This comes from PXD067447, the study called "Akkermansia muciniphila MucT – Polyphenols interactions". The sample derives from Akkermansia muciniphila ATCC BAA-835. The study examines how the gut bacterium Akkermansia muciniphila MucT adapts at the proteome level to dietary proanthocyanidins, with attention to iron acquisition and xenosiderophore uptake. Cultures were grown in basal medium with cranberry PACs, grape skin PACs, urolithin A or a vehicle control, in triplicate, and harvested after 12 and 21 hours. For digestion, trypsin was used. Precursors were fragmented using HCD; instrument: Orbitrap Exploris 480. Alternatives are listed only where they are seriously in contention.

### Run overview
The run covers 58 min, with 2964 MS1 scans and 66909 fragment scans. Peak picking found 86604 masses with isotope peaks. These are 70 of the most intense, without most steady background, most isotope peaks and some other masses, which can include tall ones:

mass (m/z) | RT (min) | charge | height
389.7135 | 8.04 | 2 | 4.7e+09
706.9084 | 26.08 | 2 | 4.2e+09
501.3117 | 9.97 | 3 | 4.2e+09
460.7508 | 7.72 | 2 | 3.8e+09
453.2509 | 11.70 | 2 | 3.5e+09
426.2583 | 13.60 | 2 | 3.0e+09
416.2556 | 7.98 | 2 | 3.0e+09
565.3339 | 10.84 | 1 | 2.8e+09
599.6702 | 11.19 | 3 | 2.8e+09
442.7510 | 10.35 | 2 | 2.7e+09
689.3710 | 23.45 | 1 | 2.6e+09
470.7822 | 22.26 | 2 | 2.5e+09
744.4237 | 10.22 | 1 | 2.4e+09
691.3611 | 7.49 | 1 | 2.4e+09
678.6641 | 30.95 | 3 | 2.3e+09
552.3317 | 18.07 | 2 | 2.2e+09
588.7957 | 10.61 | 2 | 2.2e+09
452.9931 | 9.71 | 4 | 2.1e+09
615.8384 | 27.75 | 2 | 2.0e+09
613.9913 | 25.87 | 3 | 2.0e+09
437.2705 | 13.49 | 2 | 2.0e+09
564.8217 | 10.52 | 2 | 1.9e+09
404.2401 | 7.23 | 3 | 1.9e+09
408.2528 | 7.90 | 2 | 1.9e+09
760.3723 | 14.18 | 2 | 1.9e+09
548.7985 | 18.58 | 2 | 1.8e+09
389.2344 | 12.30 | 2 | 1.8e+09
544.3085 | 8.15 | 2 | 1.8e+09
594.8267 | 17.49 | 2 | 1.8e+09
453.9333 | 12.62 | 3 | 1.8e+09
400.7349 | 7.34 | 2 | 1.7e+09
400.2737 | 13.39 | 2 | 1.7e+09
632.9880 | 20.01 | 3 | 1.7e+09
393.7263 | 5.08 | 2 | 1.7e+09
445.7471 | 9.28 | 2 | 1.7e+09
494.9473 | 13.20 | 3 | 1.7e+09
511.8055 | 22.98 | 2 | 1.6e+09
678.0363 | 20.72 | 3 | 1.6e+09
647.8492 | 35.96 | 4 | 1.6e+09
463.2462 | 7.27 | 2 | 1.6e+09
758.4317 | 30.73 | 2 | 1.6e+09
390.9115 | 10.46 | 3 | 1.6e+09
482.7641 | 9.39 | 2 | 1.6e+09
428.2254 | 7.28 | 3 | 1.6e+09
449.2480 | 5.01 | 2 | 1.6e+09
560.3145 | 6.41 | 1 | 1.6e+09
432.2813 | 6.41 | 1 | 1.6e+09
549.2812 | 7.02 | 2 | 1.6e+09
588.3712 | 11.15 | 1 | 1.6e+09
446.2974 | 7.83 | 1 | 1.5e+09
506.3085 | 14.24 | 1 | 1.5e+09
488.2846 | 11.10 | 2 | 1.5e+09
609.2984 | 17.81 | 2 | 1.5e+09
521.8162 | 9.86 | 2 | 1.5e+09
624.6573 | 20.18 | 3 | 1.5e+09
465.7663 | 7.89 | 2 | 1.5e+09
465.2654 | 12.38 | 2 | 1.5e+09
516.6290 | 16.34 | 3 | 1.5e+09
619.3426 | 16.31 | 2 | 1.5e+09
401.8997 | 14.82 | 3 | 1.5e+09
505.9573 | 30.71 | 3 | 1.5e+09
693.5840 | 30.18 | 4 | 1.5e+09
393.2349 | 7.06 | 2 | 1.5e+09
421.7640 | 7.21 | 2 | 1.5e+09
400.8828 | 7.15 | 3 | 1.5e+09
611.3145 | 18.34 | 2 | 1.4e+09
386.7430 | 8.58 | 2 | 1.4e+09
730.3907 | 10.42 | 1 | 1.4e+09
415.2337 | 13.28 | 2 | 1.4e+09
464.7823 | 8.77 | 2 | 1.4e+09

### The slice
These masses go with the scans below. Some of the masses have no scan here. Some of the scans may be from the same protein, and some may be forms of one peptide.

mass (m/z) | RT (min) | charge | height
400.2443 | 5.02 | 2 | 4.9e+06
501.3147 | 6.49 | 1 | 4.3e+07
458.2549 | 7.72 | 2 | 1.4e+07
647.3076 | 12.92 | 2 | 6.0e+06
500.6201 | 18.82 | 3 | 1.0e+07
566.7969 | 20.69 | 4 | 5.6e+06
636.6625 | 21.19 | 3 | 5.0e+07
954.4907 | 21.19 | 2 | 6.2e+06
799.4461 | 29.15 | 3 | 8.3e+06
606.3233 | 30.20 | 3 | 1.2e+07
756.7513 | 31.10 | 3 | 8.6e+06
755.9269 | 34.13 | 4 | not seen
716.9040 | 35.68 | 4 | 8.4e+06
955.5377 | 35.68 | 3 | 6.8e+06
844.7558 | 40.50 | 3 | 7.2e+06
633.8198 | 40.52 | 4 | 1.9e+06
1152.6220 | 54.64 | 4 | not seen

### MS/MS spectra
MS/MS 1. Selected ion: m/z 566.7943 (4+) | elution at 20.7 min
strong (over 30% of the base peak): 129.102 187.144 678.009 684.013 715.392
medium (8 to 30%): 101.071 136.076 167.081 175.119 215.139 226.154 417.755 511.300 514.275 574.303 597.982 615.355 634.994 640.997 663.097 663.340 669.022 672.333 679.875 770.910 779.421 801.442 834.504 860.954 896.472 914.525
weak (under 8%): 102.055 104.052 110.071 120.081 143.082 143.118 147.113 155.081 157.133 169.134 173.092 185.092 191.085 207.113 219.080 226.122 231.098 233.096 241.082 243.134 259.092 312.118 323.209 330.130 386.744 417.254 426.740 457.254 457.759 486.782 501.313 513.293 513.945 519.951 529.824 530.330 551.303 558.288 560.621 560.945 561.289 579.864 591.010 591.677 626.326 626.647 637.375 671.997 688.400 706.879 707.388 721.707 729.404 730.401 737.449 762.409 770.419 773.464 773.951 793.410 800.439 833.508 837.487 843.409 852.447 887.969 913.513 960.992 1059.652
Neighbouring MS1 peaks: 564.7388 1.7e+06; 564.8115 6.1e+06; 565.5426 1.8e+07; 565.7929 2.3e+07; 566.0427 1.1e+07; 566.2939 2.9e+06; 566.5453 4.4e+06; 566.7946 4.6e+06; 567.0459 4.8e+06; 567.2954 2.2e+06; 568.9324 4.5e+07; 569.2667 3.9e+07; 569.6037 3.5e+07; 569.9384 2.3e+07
Shortlist:
* TLEEAYQAEKEAELKRAER (99%)
Fragment annotation:
* 101.071 = Q immonium
* 102.055 = E immonium
* 136.076 = Y immonium
* 175.119 = y1
* 187.144 = a2
* 215.139 = b2
* 231.098 = internal EE-CO
* 241.082 = internal EE-H2O
* 243.134 = internal LE
* 259.092 = internal EE
* 312.118 = internal EEA-H2O
* 330.130 = internal EEA
* 386.744 = y6²⁺
* 486.782 = y8²⁺
* 513.293 = y4-H2O
* 514.275 = y4-NH3
* 519.951 = y13³⁺
* 551.303 = y9²⁺
* 574.303 = y14³⁺
* 597.982 = y15³⁺
* 615.355 = y10²⁺
* 640.997 = y16³⁺
* 679.875 = y11²⁺
* 684.013 = y17³⁺
* 706.879 = y12-NH3²⁺
* 715.392 = y12²⁺
* 721.707 = y18³⁺
* 770.419 = y13-H2O²⁺
* 770.910 = y13-NH3²⁺
* 779.421 = y13²⁺
* 852.447 = y14-NH3²⁺
* 860.954 = y14²⁺
* 896.472 = y15²⁺
* 960.992 = y16²⁺

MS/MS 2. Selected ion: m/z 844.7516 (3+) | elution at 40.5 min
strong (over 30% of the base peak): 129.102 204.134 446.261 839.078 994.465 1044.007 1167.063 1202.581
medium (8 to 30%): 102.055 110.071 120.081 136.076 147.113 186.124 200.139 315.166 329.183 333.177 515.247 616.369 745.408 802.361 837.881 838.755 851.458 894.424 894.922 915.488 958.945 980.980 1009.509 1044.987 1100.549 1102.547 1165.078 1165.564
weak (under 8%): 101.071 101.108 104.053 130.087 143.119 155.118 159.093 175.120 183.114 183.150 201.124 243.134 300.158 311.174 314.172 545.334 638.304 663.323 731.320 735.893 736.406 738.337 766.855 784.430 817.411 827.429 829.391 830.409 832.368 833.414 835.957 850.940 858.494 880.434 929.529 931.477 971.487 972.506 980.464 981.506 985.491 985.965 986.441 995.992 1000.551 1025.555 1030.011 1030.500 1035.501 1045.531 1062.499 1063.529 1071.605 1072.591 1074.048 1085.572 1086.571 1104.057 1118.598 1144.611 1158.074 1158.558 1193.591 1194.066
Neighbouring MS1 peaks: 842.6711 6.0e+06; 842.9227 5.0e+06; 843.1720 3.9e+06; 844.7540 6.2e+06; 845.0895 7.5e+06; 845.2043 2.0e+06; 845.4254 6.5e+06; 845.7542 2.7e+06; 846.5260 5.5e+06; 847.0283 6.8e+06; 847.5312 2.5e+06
Shortlist:
* KAEGEGMEMVGRGEAAAIEAVLEGK (99%)
Fragment annotation:
* 101.108 = a1
* 102.055 = E immonium
* 104.053 = M immonium
* 129.102 = y1-H2O
* 130.087 = y1-NH3
* 147.113 = y1
* 183.114 = b2-NH3
* 186.124 = y2-H2O
* 200.139 = b2
* 204.134 = y2
* 243.134 = internal IE
* 300.158 = internal EAV
* 311.174 = b3-H2O
* 314.172 = internal AIE
* 315.166 = y3-H2O
* 329.183 = b3
* 333.177 = y3
* 446.261 = y4
* 515.247 = b5
* 545.334 = y5
* 616.369 = y6
* 638.304 = b12²⁺
* 731.320 = b14²⁺
* 735.893 = y15²⁺
* 745.408 = y7
* 766.855 = b15²⁺
* 802.361 = b16²⁺
* 837.881 = b17²⁺
* 838.755 = parent-H2O³⁺
* 839.078 = parent-NH3³⁺
* 850.940 = y17²⁺
* 858.494 = y8
* 894.424 = b18²⁺
* 894.922 = b18²⁺ M+1
* 915.488 = y18²⁺
* 929.529 = y9
* 958.945 = b19²⁺
* 980.980 = y19²⁺
* 985.965 = b20-NH3²⁺
* 994.465 = b20²⁺
* 1009.509 = y20²⁺
* 1035.501 = b21-NH3²⁺
* 1044.007 = b21²⁺
* 1071.605 = y11
* 1100.549 = b22²⁺
* 1102.547 = y22²⁺
* 1158.074 = y23-H2O²⁺
* 1158.558 = y23-NH3²⁺
* 1165.078 = b23²⁺
* 1167.063 = y23²⁺
* 1193.591 = b24²⁺
* 1194.066 = y24-NH3²⁺
* 1202.581 = y24²⁺

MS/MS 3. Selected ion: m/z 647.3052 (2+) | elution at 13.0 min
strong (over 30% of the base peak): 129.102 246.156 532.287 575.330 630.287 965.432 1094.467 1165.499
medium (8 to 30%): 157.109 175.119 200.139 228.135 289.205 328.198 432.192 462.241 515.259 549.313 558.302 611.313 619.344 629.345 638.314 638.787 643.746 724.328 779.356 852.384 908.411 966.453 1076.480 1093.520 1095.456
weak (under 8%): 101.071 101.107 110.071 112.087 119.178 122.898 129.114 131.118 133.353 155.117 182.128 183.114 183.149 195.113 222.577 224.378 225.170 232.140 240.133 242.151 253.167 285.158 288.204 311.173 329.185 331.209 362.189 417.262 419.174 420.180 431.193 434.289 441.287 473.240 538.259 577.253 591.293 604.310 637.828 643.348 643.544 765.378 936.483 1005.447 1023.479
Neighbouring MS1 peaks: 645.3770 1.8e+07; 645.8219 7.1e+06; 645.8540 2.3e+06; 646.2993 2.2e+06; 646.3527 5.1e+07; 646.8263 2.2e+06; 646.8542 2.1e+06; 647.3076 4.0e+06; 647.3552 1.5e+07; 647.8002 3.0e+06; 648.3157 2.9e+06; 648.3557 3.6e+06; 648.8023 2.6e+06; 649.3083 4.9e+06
Shortlist:
* KAEGEGMEMVGR (90%)
Fragment annotation:
* 101.107 = a1
* 112.087 = R-NH3 immonium
* 129.114 = R immonium
* 157.109 = y1-H2O
* 175.119 = y1
* 182.128 = b2-H2O
* 183.114 = b2-NH3
* 200.139 = b2
* 232.140 = y2
* 311.173 = b3-H2O
* 329.185 = b3
* 331.209 = y3
* 462.241 = y4
* 591.293 = y5
* 638.787 = parent-NH3²⁺
* 779.356 = y7
* 908.411 = y8
* 965.432 = y9
* 1094.467 = y10
* 1165.499 = y11

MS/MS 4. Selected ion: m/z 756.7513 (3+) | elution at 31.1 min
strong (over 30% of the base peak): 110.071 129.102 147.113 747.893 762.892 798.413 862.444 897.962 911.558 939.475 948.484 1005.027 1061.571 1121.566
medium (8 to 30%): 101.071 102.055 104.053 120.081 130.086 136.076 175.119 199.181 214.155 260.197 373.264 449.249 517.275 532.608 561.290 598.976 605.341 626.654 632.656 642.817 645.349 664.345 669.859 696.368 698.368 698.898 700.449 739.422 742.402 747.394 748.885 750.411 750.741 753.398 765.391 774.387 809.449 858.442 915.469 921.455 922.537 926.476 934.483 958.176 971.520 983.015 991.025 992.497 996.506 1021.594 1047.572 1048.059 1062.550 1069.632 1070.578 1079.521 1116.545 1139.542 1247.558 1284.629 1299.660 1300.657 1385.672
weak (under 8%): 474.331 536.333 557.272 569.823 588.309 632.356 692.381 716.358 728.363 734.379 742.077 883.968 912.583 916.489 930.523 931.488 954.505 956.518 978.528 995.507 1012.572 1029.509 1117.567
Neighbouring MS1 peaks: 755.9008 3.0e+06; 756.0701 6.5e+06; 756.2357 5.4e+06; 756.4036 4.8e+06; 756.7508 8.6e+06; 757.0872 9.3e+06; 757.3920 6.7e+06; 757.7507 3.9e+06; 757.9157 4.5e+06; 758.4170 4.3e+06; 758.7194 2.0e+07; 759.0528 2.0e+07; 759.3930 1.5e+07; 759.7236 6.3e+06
Shortlist:
* RAEAEAIRQLAEGEAQATLLK (99%)
Fragment annotation:
* 101.071 = Q immonium
* 102.055 = E immonium
* 129.102 = y1-H2O
* 130.086 = y1-NH3
* 147.113 = y1
* 260.197 = y2
* 449.249 = b8²⁺
* 474.331 = y4
* 557.272 = b5
* 569.823 = b10²⁺
* 605.341 = b11²⁺
* 669.859 = b12²⁺
* 698.368 = b13²⁺
* 750.741 = parent-H2O³⁺
* 762.892 = b14²⁺
* 798.413 = b15²⁺
* 862.444 = b16²⁺
* 897.962 = b17²⁺
* 930.523 = y9
* 939.475 = b18-H2O²⁺
* 948.484 = b18²⁺
* 956.518 = y18²⁺
* 996.506 = b19-NH3²⁺
* 1005.027 = b19²⁺
* 1047.572 = y20-H2O²⁺
* 1048.059 = y20-NH3²⁺
* 1061.571 = b20²⁺

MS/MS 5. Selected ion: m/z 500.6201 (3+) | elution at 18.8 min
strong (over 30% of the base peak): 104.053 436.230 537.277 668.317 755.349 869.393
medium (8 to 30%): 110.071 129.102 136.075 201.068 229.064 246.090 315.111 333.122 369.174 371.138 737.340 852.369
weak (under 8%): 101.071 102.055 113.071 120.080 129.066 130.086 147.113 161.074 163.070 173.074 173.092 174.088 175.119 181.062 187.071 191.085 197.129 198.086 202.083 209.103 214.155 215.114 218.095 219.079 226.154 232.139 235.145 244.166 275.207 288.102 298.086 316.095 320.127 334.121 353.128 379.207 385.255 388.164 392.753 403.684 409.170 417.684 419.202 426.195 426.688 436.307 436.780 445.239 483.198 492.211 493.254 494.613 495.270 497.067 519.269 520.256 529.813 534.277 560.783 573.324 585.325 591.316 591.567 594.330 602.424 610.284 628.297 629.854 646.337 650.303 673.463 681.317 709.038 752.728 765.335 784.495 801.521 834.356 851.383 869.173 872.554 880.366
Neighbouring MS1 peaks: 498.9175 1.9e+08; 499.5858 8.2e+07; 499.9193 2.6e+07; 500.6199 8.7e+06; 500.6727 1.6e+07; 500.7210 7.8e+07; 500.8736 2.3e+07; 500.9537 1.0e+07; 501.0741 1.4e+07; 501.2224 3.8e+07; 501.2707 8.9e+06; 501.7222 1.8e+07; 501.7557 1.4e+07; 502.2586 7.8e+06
Shortlist:
* QLAEGEAQATLLKK (90%)
Fragment annotation:
* 101.071 = a1
* 102.055 = E immonium
* 129.102 = y1-H2O
* 130.086 = y1-NH3
* 147.113 = y1
* 214.155 = a2
* 275.207 = y2
* 392.753 = y7-NH3²⁺
* 436.780 = y8²⁺
* 494.613 = parent-H2O³⁺
* 529.813 = y10²⁺
* 585.325 = y11-H2O²⁺
* 594.330 = y11²⁺
* 602.424 = y5
* 610.284 = b6-H2O
* 628.297 = b6
* 629.854 = y12²⁺
* 673.463 = y6
* 681.317 = b7-H2O
* 784.495 = y7-NH3
* 801.521 = y7
* 872.554 = y8
Probable co-eluting peptide: MNSMTGFGR, 2+, precursor 500.72. Ions: y1 175.119, y2 232.139, b2 246.090, b3 333.122, y3 379.207, y4 436.230, y5 537.277, y6 668.317, y7 755.349, y8 869.393

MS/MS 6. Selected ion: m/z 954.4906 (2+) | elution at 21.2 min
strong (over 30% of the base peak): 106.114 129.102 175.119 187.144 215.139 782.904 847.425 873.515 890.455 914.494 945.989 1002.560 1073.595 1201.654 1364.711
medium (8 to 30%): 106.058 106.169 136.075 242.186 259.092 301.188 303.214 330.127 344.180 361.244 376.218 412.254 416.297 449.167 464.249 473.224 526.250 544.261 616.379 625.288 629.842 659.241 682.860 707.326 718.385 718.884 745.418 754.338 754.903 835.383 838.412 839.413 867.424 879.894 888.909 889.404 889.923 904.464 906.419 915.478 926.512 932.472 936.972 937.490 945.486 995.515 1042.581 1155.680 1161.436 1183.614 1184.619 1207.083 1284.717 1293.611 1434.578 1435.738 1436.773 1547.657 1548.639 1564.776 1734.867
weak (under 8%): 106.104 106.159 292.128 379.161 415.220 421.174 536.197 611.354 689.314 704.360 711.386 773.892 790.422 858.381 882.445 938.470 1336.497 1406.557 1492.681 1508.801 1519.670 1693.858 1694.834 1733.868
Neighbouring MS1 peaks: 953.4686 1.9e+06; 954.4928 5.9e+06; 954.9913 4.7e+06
Compared with scan 1, the neutral mass is about 356.18 Da lighter. Shared peaks include that scan's b2 and y1. Shifted by that mass, divided by the ion's charge: that scan's y14²⁺ to 682.860 (y11²⁺ here), y15²⁺ to 718.385 (y12²⁺ here), y16²⁺ to 782.904 (y13²⁺ here).
Shortlist:
* TLEEAYQAEKEAELKR (99%)
Fragment annotation:
* 136.075 = Y immonium
* 175.119 = y1
* 187.144 = a2
* 215.139 = b2
* 242.186 = internal LK
* 259.092 = internal EE
* 292.128 = internal YQ
* 303.214 = y2
* 330.127 = internal EEA
* 344.180 = b3
* 416.297 = y3
* 473.224 = b4
* 526.250 = b5-H2O
* 544.261 = b5
* 616.379 = y5
* 682.860 = y11²⁺
* 689.314 = b6-H2O
* 707.326 = b6
* 718.385 = y12²⁺
* 718.884 = y12²⁺ M+1
* 745.418 = y6
* 773.892 = y13-H2O²⁺
* 782.904 = y13²⁺
* 835.383 = b7
* 838.412 = y14-H2O²⁺
* 847.425 = y14²⁺
* 867.424 = b15²⁺
* 873.515 = y7
* 889.404 = b8-NH3
* 906.419 = b8
* 945.486 = parent-H2O²⁺
* 945.989 = parent-NH3²⁺
* 1002.560 = y8
* 1073.595 = y9
* 1184.619 = y10-NH3
* 1201.654 = y10
* 1364.711 = y11
* 1435.738 = y12
* 1492.681 = b13
* 1564.776 = y13
* 1693.858 = y14
* 1733.868 = b15
* 1734.867 = b15 M+1

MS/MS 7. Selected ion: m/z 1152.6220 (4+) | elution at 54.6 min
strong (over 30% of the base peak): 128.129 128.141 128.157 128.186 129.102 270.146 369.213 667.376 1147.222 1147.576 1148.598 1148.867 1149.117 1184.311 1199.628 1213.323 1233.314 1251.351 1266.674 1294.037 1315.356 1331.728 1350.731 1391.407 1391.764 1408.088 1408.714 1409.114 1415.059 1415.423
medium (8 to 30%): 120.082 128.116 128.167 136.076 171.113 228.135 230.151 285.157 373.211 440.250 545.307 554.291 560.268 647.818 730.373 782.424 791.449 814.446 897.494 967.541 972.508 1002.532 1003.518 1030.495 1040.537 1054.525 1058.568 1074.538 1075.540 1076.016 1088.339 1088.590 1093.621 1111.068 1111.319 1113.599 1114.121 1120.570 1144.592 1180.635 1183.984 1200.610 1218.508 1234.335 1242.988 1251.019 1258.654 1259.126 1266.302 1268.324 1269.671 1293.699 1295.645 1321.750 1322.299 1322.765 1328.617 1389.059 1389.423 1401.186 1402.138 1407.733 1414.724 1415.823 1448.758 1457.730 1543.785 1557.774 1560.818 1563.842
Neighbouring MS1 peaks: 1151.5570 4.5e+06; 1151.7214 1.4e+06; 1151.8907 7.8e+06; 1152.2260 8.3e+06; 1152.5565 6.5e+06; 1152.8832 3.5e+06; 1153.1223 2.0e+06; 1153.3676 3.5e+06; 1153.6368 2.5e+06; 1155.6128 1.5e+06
Shortlist: no reliable match

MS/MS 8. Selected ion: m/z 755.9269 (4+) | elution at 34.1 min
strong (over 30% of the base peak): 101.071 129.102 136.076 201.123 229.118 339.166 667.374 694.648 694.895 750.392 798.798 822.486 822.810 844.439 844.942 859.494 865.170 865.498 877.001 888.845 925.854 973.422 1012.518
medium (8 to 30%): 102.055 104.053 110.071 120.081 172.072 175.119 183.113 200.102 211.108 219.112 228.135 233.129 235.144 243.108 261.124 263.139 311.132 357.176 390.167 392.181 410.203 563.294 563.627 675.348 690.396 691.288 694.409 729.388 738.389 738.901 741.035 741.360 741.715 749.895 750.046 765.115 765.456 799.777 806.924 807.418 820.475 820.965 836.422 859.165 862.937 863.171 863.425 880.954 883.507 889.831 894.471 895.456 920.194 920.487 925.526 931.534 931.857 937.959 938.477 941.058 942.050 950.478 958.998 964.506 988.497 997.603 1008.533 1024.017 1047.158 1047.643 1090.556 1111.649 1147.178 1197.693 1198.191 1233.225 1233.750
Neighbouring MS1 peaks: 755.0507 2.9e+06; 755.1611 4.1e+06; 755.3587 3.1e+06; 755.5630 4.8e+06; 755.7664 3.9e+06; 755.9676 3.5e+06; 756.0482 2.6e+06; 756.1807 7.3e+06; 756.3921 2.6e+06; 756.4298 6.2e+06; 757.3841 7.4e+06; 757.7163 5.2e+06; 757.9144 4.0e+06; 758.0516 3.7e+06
Shortlist:
* EVQAQATAEVLKLEQEGKAQALLIQRR (99%)
Fragment annotation:
* 101.071 = Q immonium
* 102.055 = a1
* 175.119 = y1
* 201.123 = a2
* 211.108 = b2-H2O
* 229.118 = b2
* 339.166 = b3-H2O
* 357.176 = b3
* 410.203 = b4-H2O
* 675.348 = b19³⁺
* 741.715 = b21³⁺
* 765.115 = y20³⁺
* 765.456 = y20³⁺ M+1
* 798.798 = y21³⁺
* 820.475 = y14²⁺
* 822.486 = y22³⁺
* 865.170 = y23³⁺
* 865.498 = y23³⁺ M+1
* 877.001 = y15²⁺
* 888.845 = y24³⁺
* 931.534 = y25³⁺
* 941.058 = y16²⁺
* 997.603 = y17²⁺
* 1012.518 = b19²⁺
* 1111.649 = y19²⁺
* 1147.178 = y20²⁺
* 1197.693 = y21²⁺
* 1198.191 = y21²⁺ M+1
* 1233.225 = y22²⁺

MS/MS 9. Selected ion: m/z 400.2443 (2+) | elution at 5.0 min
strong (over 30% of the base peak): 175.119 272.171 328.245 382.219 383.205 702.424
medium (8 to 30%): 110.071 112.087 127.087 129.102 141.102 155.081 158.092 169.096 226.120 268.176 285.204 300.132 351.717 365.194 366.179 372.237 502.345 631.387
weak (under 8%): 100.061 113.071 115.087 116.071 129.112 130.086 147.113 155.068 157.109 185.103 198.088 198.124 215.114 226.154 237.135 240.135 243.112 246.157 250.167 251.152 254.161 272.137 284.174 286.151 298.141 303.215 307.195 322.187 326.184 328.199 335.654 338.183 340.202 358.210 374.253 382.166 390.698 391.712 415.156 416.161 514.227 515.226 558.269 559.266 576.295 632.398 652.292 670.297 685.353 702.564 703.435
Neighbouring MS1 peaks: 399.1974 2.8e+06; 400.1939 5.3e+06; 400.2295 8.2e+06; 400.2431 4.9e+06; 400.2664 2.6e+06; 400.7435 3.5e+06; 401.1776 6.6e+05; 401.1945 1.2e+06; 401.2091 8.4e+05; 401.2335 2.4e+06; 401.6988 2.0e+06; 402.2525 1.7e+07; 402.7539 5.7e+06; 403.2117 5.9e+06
Shortlist: none found

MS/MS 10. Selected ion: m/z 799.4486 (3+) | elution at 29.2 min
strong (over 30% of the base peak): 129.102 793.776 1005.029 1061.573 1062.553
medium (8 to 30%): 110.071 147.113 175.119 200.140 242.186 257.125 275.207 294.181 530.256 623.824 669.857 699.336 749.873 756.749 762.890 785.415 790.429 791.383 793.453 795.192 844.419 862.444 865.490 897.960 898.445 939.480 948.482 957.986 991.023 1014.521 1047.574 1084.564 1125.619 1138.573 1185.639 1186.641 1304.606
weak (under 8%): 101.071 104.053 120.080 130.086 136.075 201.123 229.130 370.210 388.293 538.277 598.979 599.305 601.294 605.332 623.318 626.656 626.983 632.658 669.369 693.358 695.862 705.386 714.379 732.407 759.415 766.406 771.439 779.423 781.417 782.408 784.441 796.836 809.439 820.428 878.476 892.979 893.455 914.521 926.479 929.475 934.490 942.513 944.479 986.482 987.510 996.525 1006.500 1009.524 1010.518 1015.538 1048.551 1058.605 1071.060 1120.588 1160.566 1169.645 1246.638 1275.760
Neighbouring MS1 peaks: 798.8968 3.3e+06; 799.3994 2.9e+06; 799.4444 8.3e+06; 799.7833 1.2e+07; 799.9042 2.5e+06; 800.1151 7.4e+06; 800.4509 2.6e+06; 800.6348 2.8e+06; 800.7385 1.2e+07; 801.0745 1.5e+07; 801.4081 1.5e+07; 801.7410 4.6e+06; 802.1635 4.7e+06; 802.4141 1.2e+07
Against scan 4, the neutral mass is about 128.09 Da heavier. Recurring here: that scan's b12²⁺, b14²⁺, b16²⁺, b17²⁺, b18²⁺, b19²⁺, b20²⁺ and y1. Shifted by that mass: that scan's y2 to 388.293 (y3 here), y9 to 1058.605 (y10 here).
Shortlist:
* RAEAEAIRQLAEGEAQATLLKK (90%)
Fragment annotation:
* 101.071 = Q immonium
* 129.102 = y1-H2O
* 130.086 = y1-NH3
* 147.113 = y1
* 275.207 = y2
* 388.293 = y3
* 605.332 = b11²⁺
* 669.857 = b12²⁺
* 762.890 = b14²⁺
* 793.453 = parent-H2O³⁺
* 793.776 = parent-NH3³⁺
* 862.444 = b16²⁺
* 897.960 = b17²⁺
* 939.480 = b18-H2O²⁺
* 948.482 = b18²⁺
* 996.525 = b19-NH3²⁺
* 1005.029 = b19²⁺
* 1058.605 = y10
* 1061.573 = b20²⁺
* 1125.619 = b21²⁺
* 1169.645 = y11-H2O

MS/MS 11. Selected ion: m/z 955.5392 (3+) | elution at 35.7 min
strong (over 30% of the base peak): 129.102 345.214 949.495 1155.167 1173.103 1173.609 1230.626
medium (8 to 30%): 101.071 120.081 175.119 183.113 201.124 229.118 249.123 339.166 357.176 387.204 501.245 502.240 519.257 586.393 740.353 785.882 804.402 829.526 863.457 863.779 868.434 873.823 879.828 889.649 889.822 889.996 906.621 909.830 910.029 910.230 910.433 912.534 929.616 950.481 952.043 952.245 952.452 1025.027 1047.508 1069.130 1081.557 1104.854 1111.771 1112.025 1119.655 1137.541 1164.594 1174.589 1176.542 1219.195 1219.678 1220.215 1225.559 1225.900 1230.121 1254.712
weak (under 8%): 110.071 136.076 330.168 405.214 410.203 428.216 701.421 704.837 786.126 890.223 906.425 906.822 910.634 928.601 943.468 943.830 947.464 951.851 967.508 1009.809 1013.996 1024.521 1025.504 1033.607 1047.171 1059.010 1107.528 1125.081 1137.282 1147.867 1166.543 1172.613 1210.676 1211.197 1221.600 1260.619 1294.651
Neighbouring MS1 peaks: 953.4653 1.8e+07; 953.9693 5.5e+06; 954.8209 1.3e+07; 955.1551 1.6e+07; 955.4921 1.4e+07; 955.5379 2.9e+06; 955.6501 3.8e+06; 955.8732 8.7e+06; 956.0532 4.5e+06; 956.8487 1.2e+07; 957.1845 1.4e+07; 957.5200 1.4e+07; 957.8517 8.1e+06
Against scan 8, the neutral mass is about 156.08 Da lighter. The peaks in common include that scan's b2, b3 and y1. Moved by the same mass, divided by the ion's charge: that scan's y19²⁺ to 1033.607 (y18²⁺ here), y20²⁺ to 1069.130 (y19²⁺ here), y21²⁺ to 1119.655 (y20²⁺ here), y22²⁺ to 1155.167 (y21²⁺ here).
Shortlist:
* EVQAQATAEVLKLEQEGKAQALLIQR (90%)
Fragment annotation:
* 101.071 = Q immonium
* 175.119 = y1
* 201.124 = a2
* 229.118 = b2
* 339.166 = b3-H2O
* 357.176 = b3
* 410.203 = b4-H2O
* 428.216 = b4
* 910.433 = b9-H2O
* 1033.607 = y18²⁺
* 1069.130 = y19²⁺
* 1119.655 = y20²⁺
* 1155.167 = y21²⁺
* 1210.676 = y22-NH3²⁺
* 1219.195 = y22²⁺
* 1254.712 = y23²⁺
Probable co-eluting peptide: EFKNPSLDMVETDEEAVVKDLKPTK, 3+, precursor 954.82. Ions: y3 345.214, b3 405.214, b4 519.257, y5 586.393, y6 701.421

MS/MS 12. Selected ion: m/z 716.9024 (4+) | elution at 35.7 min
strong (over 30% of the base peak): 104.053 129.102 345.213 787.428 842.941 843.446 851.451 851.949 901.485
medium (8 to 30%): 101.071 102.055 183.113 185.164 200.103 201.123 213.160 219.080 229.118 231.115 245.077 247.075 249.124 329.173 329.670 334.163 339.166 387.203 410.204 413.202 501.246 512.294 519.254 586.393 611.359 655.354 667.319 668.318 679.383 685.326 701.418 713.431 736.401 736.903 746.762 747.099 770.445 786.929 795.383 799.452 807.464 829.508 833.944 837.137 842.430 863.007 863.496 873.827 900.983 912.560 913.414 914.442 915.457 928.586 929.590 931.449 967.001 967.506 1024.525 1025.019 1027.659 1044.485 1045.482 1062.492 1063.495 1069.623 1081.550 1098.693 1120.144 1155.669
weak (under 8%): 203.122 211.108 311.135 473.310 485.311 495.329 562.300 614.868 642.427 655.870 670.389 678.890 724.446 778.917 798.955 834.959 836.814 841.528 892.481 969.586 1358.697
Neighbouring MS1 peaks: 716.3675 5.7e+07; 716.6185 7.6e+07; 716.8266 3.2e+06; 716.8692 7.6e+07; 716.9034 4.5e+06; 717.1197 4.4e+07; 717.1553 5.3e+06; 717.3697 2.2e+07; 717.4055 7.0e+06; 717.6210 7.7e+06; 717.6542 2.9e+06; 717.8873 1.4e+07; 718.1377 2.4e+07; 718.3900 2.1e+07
Compared with scan 8, this peptide measures about 156.10 Da lighter. Recurring here: that scan's b2. Moved by the same mass, divided by the ion's charge: scan 8's y15²⁺ to 798.955 (y14²⁺ here), y16²⁺ to 863.007 (y15²⁺ here), y21³⁺ to 746.762 (y20³⁺ here), y22³⁺ to 770.445 (y21³⁺ here), y24³⁺ to 836.814 (y23³⁺ here).
Shortlist:
* EVQAQATAEVLKLEQEGKAQALLIQR (90%)
Fragment annotation:
* 101.071 = Q immonium
* 102.055 = a1
* 201.123 = a2
* 211.108 = b2-H2O
* 229.118 = b2
* 339.166 = b3-H2O
* 410.204 = b4-H2O
* 642.427 = y5
* 746.762 = y20³⁺
* 747.099 = y20³⁺ M+1
* 770.445 = y21³⁺
* 798.955 = y14²⁺
* 799.452 = y14²⁺ M+1
* 836.814 = y23³⁺
* 841.528 = y7
* 863.007 = y15²⁺
* 912.560 = y8
Probable co-eluting peptide: EFKNPSLDMVETDEEAVVKDLKPTK, 4+, precursor 716.37. Ions: y3 345.213, y4 473.310, b4 519.254, y5 586.393, y6 701.418, y8 928.586, b8 931.449, b9 1062.492, y10 1098.693

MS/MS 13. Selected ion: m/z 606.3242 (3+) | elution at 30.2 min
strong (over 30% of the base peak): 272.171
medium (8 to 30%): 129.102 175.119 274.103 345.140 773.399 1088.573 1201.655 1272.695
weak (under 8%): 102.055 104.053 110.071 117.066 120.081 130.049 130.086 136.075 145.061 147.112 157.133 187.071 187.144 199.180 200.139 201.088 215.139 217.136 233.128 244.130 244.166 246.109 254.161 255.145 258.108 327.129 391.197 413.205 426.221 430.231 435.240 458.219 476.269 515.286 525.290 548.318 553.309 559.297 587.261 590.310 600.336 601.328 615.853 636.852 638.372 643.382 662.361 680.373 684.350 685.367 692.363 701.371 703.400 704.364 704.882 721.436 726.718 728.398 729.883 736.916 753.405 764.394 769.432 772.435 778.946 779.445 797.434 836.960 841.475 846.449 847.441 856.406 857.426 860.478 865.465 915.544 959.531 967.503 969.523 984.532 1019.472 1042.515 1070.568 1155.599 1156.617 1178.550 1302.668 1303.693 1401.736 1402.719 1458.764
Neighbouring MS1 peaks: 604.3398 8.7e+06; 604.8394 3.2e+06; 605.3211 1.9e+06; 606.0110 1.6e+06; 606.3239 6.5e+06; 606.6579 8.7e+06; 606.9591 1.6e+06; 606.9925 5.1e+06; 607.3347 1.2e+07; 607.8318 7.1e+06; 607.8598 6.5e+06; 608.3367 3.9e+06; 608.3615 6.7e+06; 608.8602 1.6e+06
Shortlist:
* SGEALELGRELFKDPR (99%)
Fragment annotation:
* 102.055 = E immonium
* 117.066 = a2
* 120.081 = F immonium
* 145.061 = b2
* 175.119 = y1
* 187.071 = internal GE
* 201.088 = internal EA
* 244.130 = internal KD
* 246.109 = a3
* 254.161 = y2-H2O
* 255.145 = y2-NH3
* 258.108 = internal GEA
* 272.171 = y2
* 274.103 = b3
* 327.129 = b4-H2O
* 345.140 = b4
* 391.197 = internal FKD
* 430.231 = a5
* 458.219 = b5
* 587.261 = b6
* 615.853 = y10²⁺
* 662.361 = y5
* 680.373 = y11²⁺
* 728.398 = y12-NH3²⁺
* 736.916 = y12²⁺
* 764.394 = b14-H2O²⁺
* 772.435 = y13²⁺
* 773.399 = b14²⁺
* 836.960 = y14²⁺
* 865.465 = y15²⁺
* 1042.515 = b10
* 1155.599 = b11
* 1302.668 = b12

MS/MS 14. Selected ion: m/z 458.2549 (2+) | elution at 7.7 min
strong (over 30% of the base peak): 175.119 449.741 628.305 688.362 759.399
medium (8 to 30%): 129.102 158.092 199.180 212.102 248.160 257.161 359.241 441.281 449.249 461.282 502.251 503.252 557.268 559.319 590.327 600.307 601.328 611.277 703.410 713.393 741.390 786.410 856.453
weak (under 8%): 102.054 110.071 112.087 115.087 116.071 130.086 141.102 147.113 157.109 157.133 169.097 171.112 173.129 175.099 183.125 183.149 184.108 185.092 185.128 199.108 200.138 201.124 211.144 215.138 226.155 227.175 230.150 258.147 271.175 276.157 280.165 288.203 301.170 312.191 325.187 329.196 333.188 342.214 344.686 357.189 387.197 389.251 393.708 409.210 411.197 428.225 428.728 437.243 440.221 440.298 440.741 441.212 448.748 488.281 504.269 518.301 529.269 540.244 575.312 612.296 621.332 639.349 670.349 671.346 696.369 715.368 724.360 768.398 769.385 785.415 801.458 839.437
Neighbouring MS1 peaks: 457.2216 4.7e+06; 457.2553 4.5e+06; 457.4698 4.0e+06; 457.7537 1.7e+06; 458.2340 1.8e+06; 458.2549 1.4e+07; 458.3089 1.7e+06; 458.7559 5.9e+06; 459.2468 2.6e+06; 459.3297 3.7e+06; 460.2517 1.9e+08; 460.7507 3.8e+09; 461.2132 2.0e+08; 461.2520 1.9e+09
Shortlist:
* RAEAEAIR (99%)
Fragment annotation:
* 102.054 = E immonium
* 112.087 = R-NH3 immonium
* 157.109 = y1-H2O
* 157.133 = internal AI-CO
* 158.092 = y1-NH3
* 175.119 = y1
* 185.128 = internal AI
* 271.175 = y2-NH3
* 280.165 = y5²⁺
* 288.203 = y2
* 329.196 = a3
* 342.214 = y3-NH3
* 344.686 = y6²⁺
* 357.189 = b3
* 359.241 = y3
* 411.197 = b4-NH3
* 428.225 = b4
* 449.249 = parent-H2O²⁺
* 449.741 = parent-NH3²⁺
* 488.281 = y4
* 540.244 = b5-NH3
* 557.268 = b5
* 559.319 = y5
* 600.307 = a6
* 611.277 = b6-NH3
* 628.305 = b6
* 670.349 = y6-H2O
* 688.362 = y6
* 713.393 = a7
* 724.360 = b7-NH3
* 741.390 = b7
* 759.399 = y7

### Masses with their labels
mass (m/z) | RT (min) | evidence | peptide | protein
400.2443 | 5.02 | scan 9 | no label | -
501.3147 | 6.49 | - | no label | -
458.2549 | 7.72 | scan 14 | RAEAEAIR | Band 7 protein (B2UPD8)
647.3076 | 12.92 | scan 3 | KAEGEGMEMVGR | Band 7 protein (B2UPD8)
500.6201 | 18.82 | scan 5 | QLAEGEAQATLLKK | Band 7 protein (B2UPD8)
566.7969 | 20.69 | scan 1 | TLEEAYQAEKEAELKRAER | Band 7 protein (B2UPD8)
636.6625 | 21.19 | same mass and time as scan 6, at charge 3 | TLEEAYQAEKEAELKR | Band 7 protein (B2UPD8)
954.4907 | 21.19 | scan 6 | TLEEAYQAEKEAELKR | Band 7 protein (B2UPD8)
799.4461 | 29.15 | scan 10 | RAEAEAIRQLAEGEAQATLLKK | Band 7 protein (B2UPD8)
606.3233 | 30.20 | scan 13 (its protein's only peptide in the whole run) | SGEALELGRELFKDPR | Tetratricopeptide repeat protein (B2UN60) (rests on one peptide)
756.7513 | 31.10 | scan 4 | RAEAEAIRQLAEGEAQATLLK | Band 7 protein (B2UPD8)
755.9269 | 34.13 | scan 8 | EVQAQATAEVLKLEQEGKAQALLIQRR | Band 7 protein (B2UPD8)
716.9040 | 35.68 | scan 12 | EVQAQATAEVLKLEQEGKAQALLIQR | Band 7 protein (B2UPD8)
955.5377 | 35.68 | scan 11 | EVQAQATAEVLKLEQEGKAQALLIQR | Band 7 protein (B2UPD8)
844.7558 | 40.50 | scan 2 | KAEGEGMEMVGRGEAAAIEAVLEGK | Band 7 protein (B2UPD8)
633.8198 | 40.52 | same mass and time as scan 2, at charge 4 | KAEGEGMEMVGRGEAAAIEAVLEGK | Band 7 protein (B2UPD8)
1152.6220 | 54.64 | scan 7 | no label | -

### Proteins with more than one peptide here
- Scans 1, 2, 3, 4, 5, 6, 8, 10, 11, 12 and 14: 10 peptides of Band 7 protein (Amuc_0578, B2UPD8). These scans cover residues 273-291 and 312-384 of its 500 residues.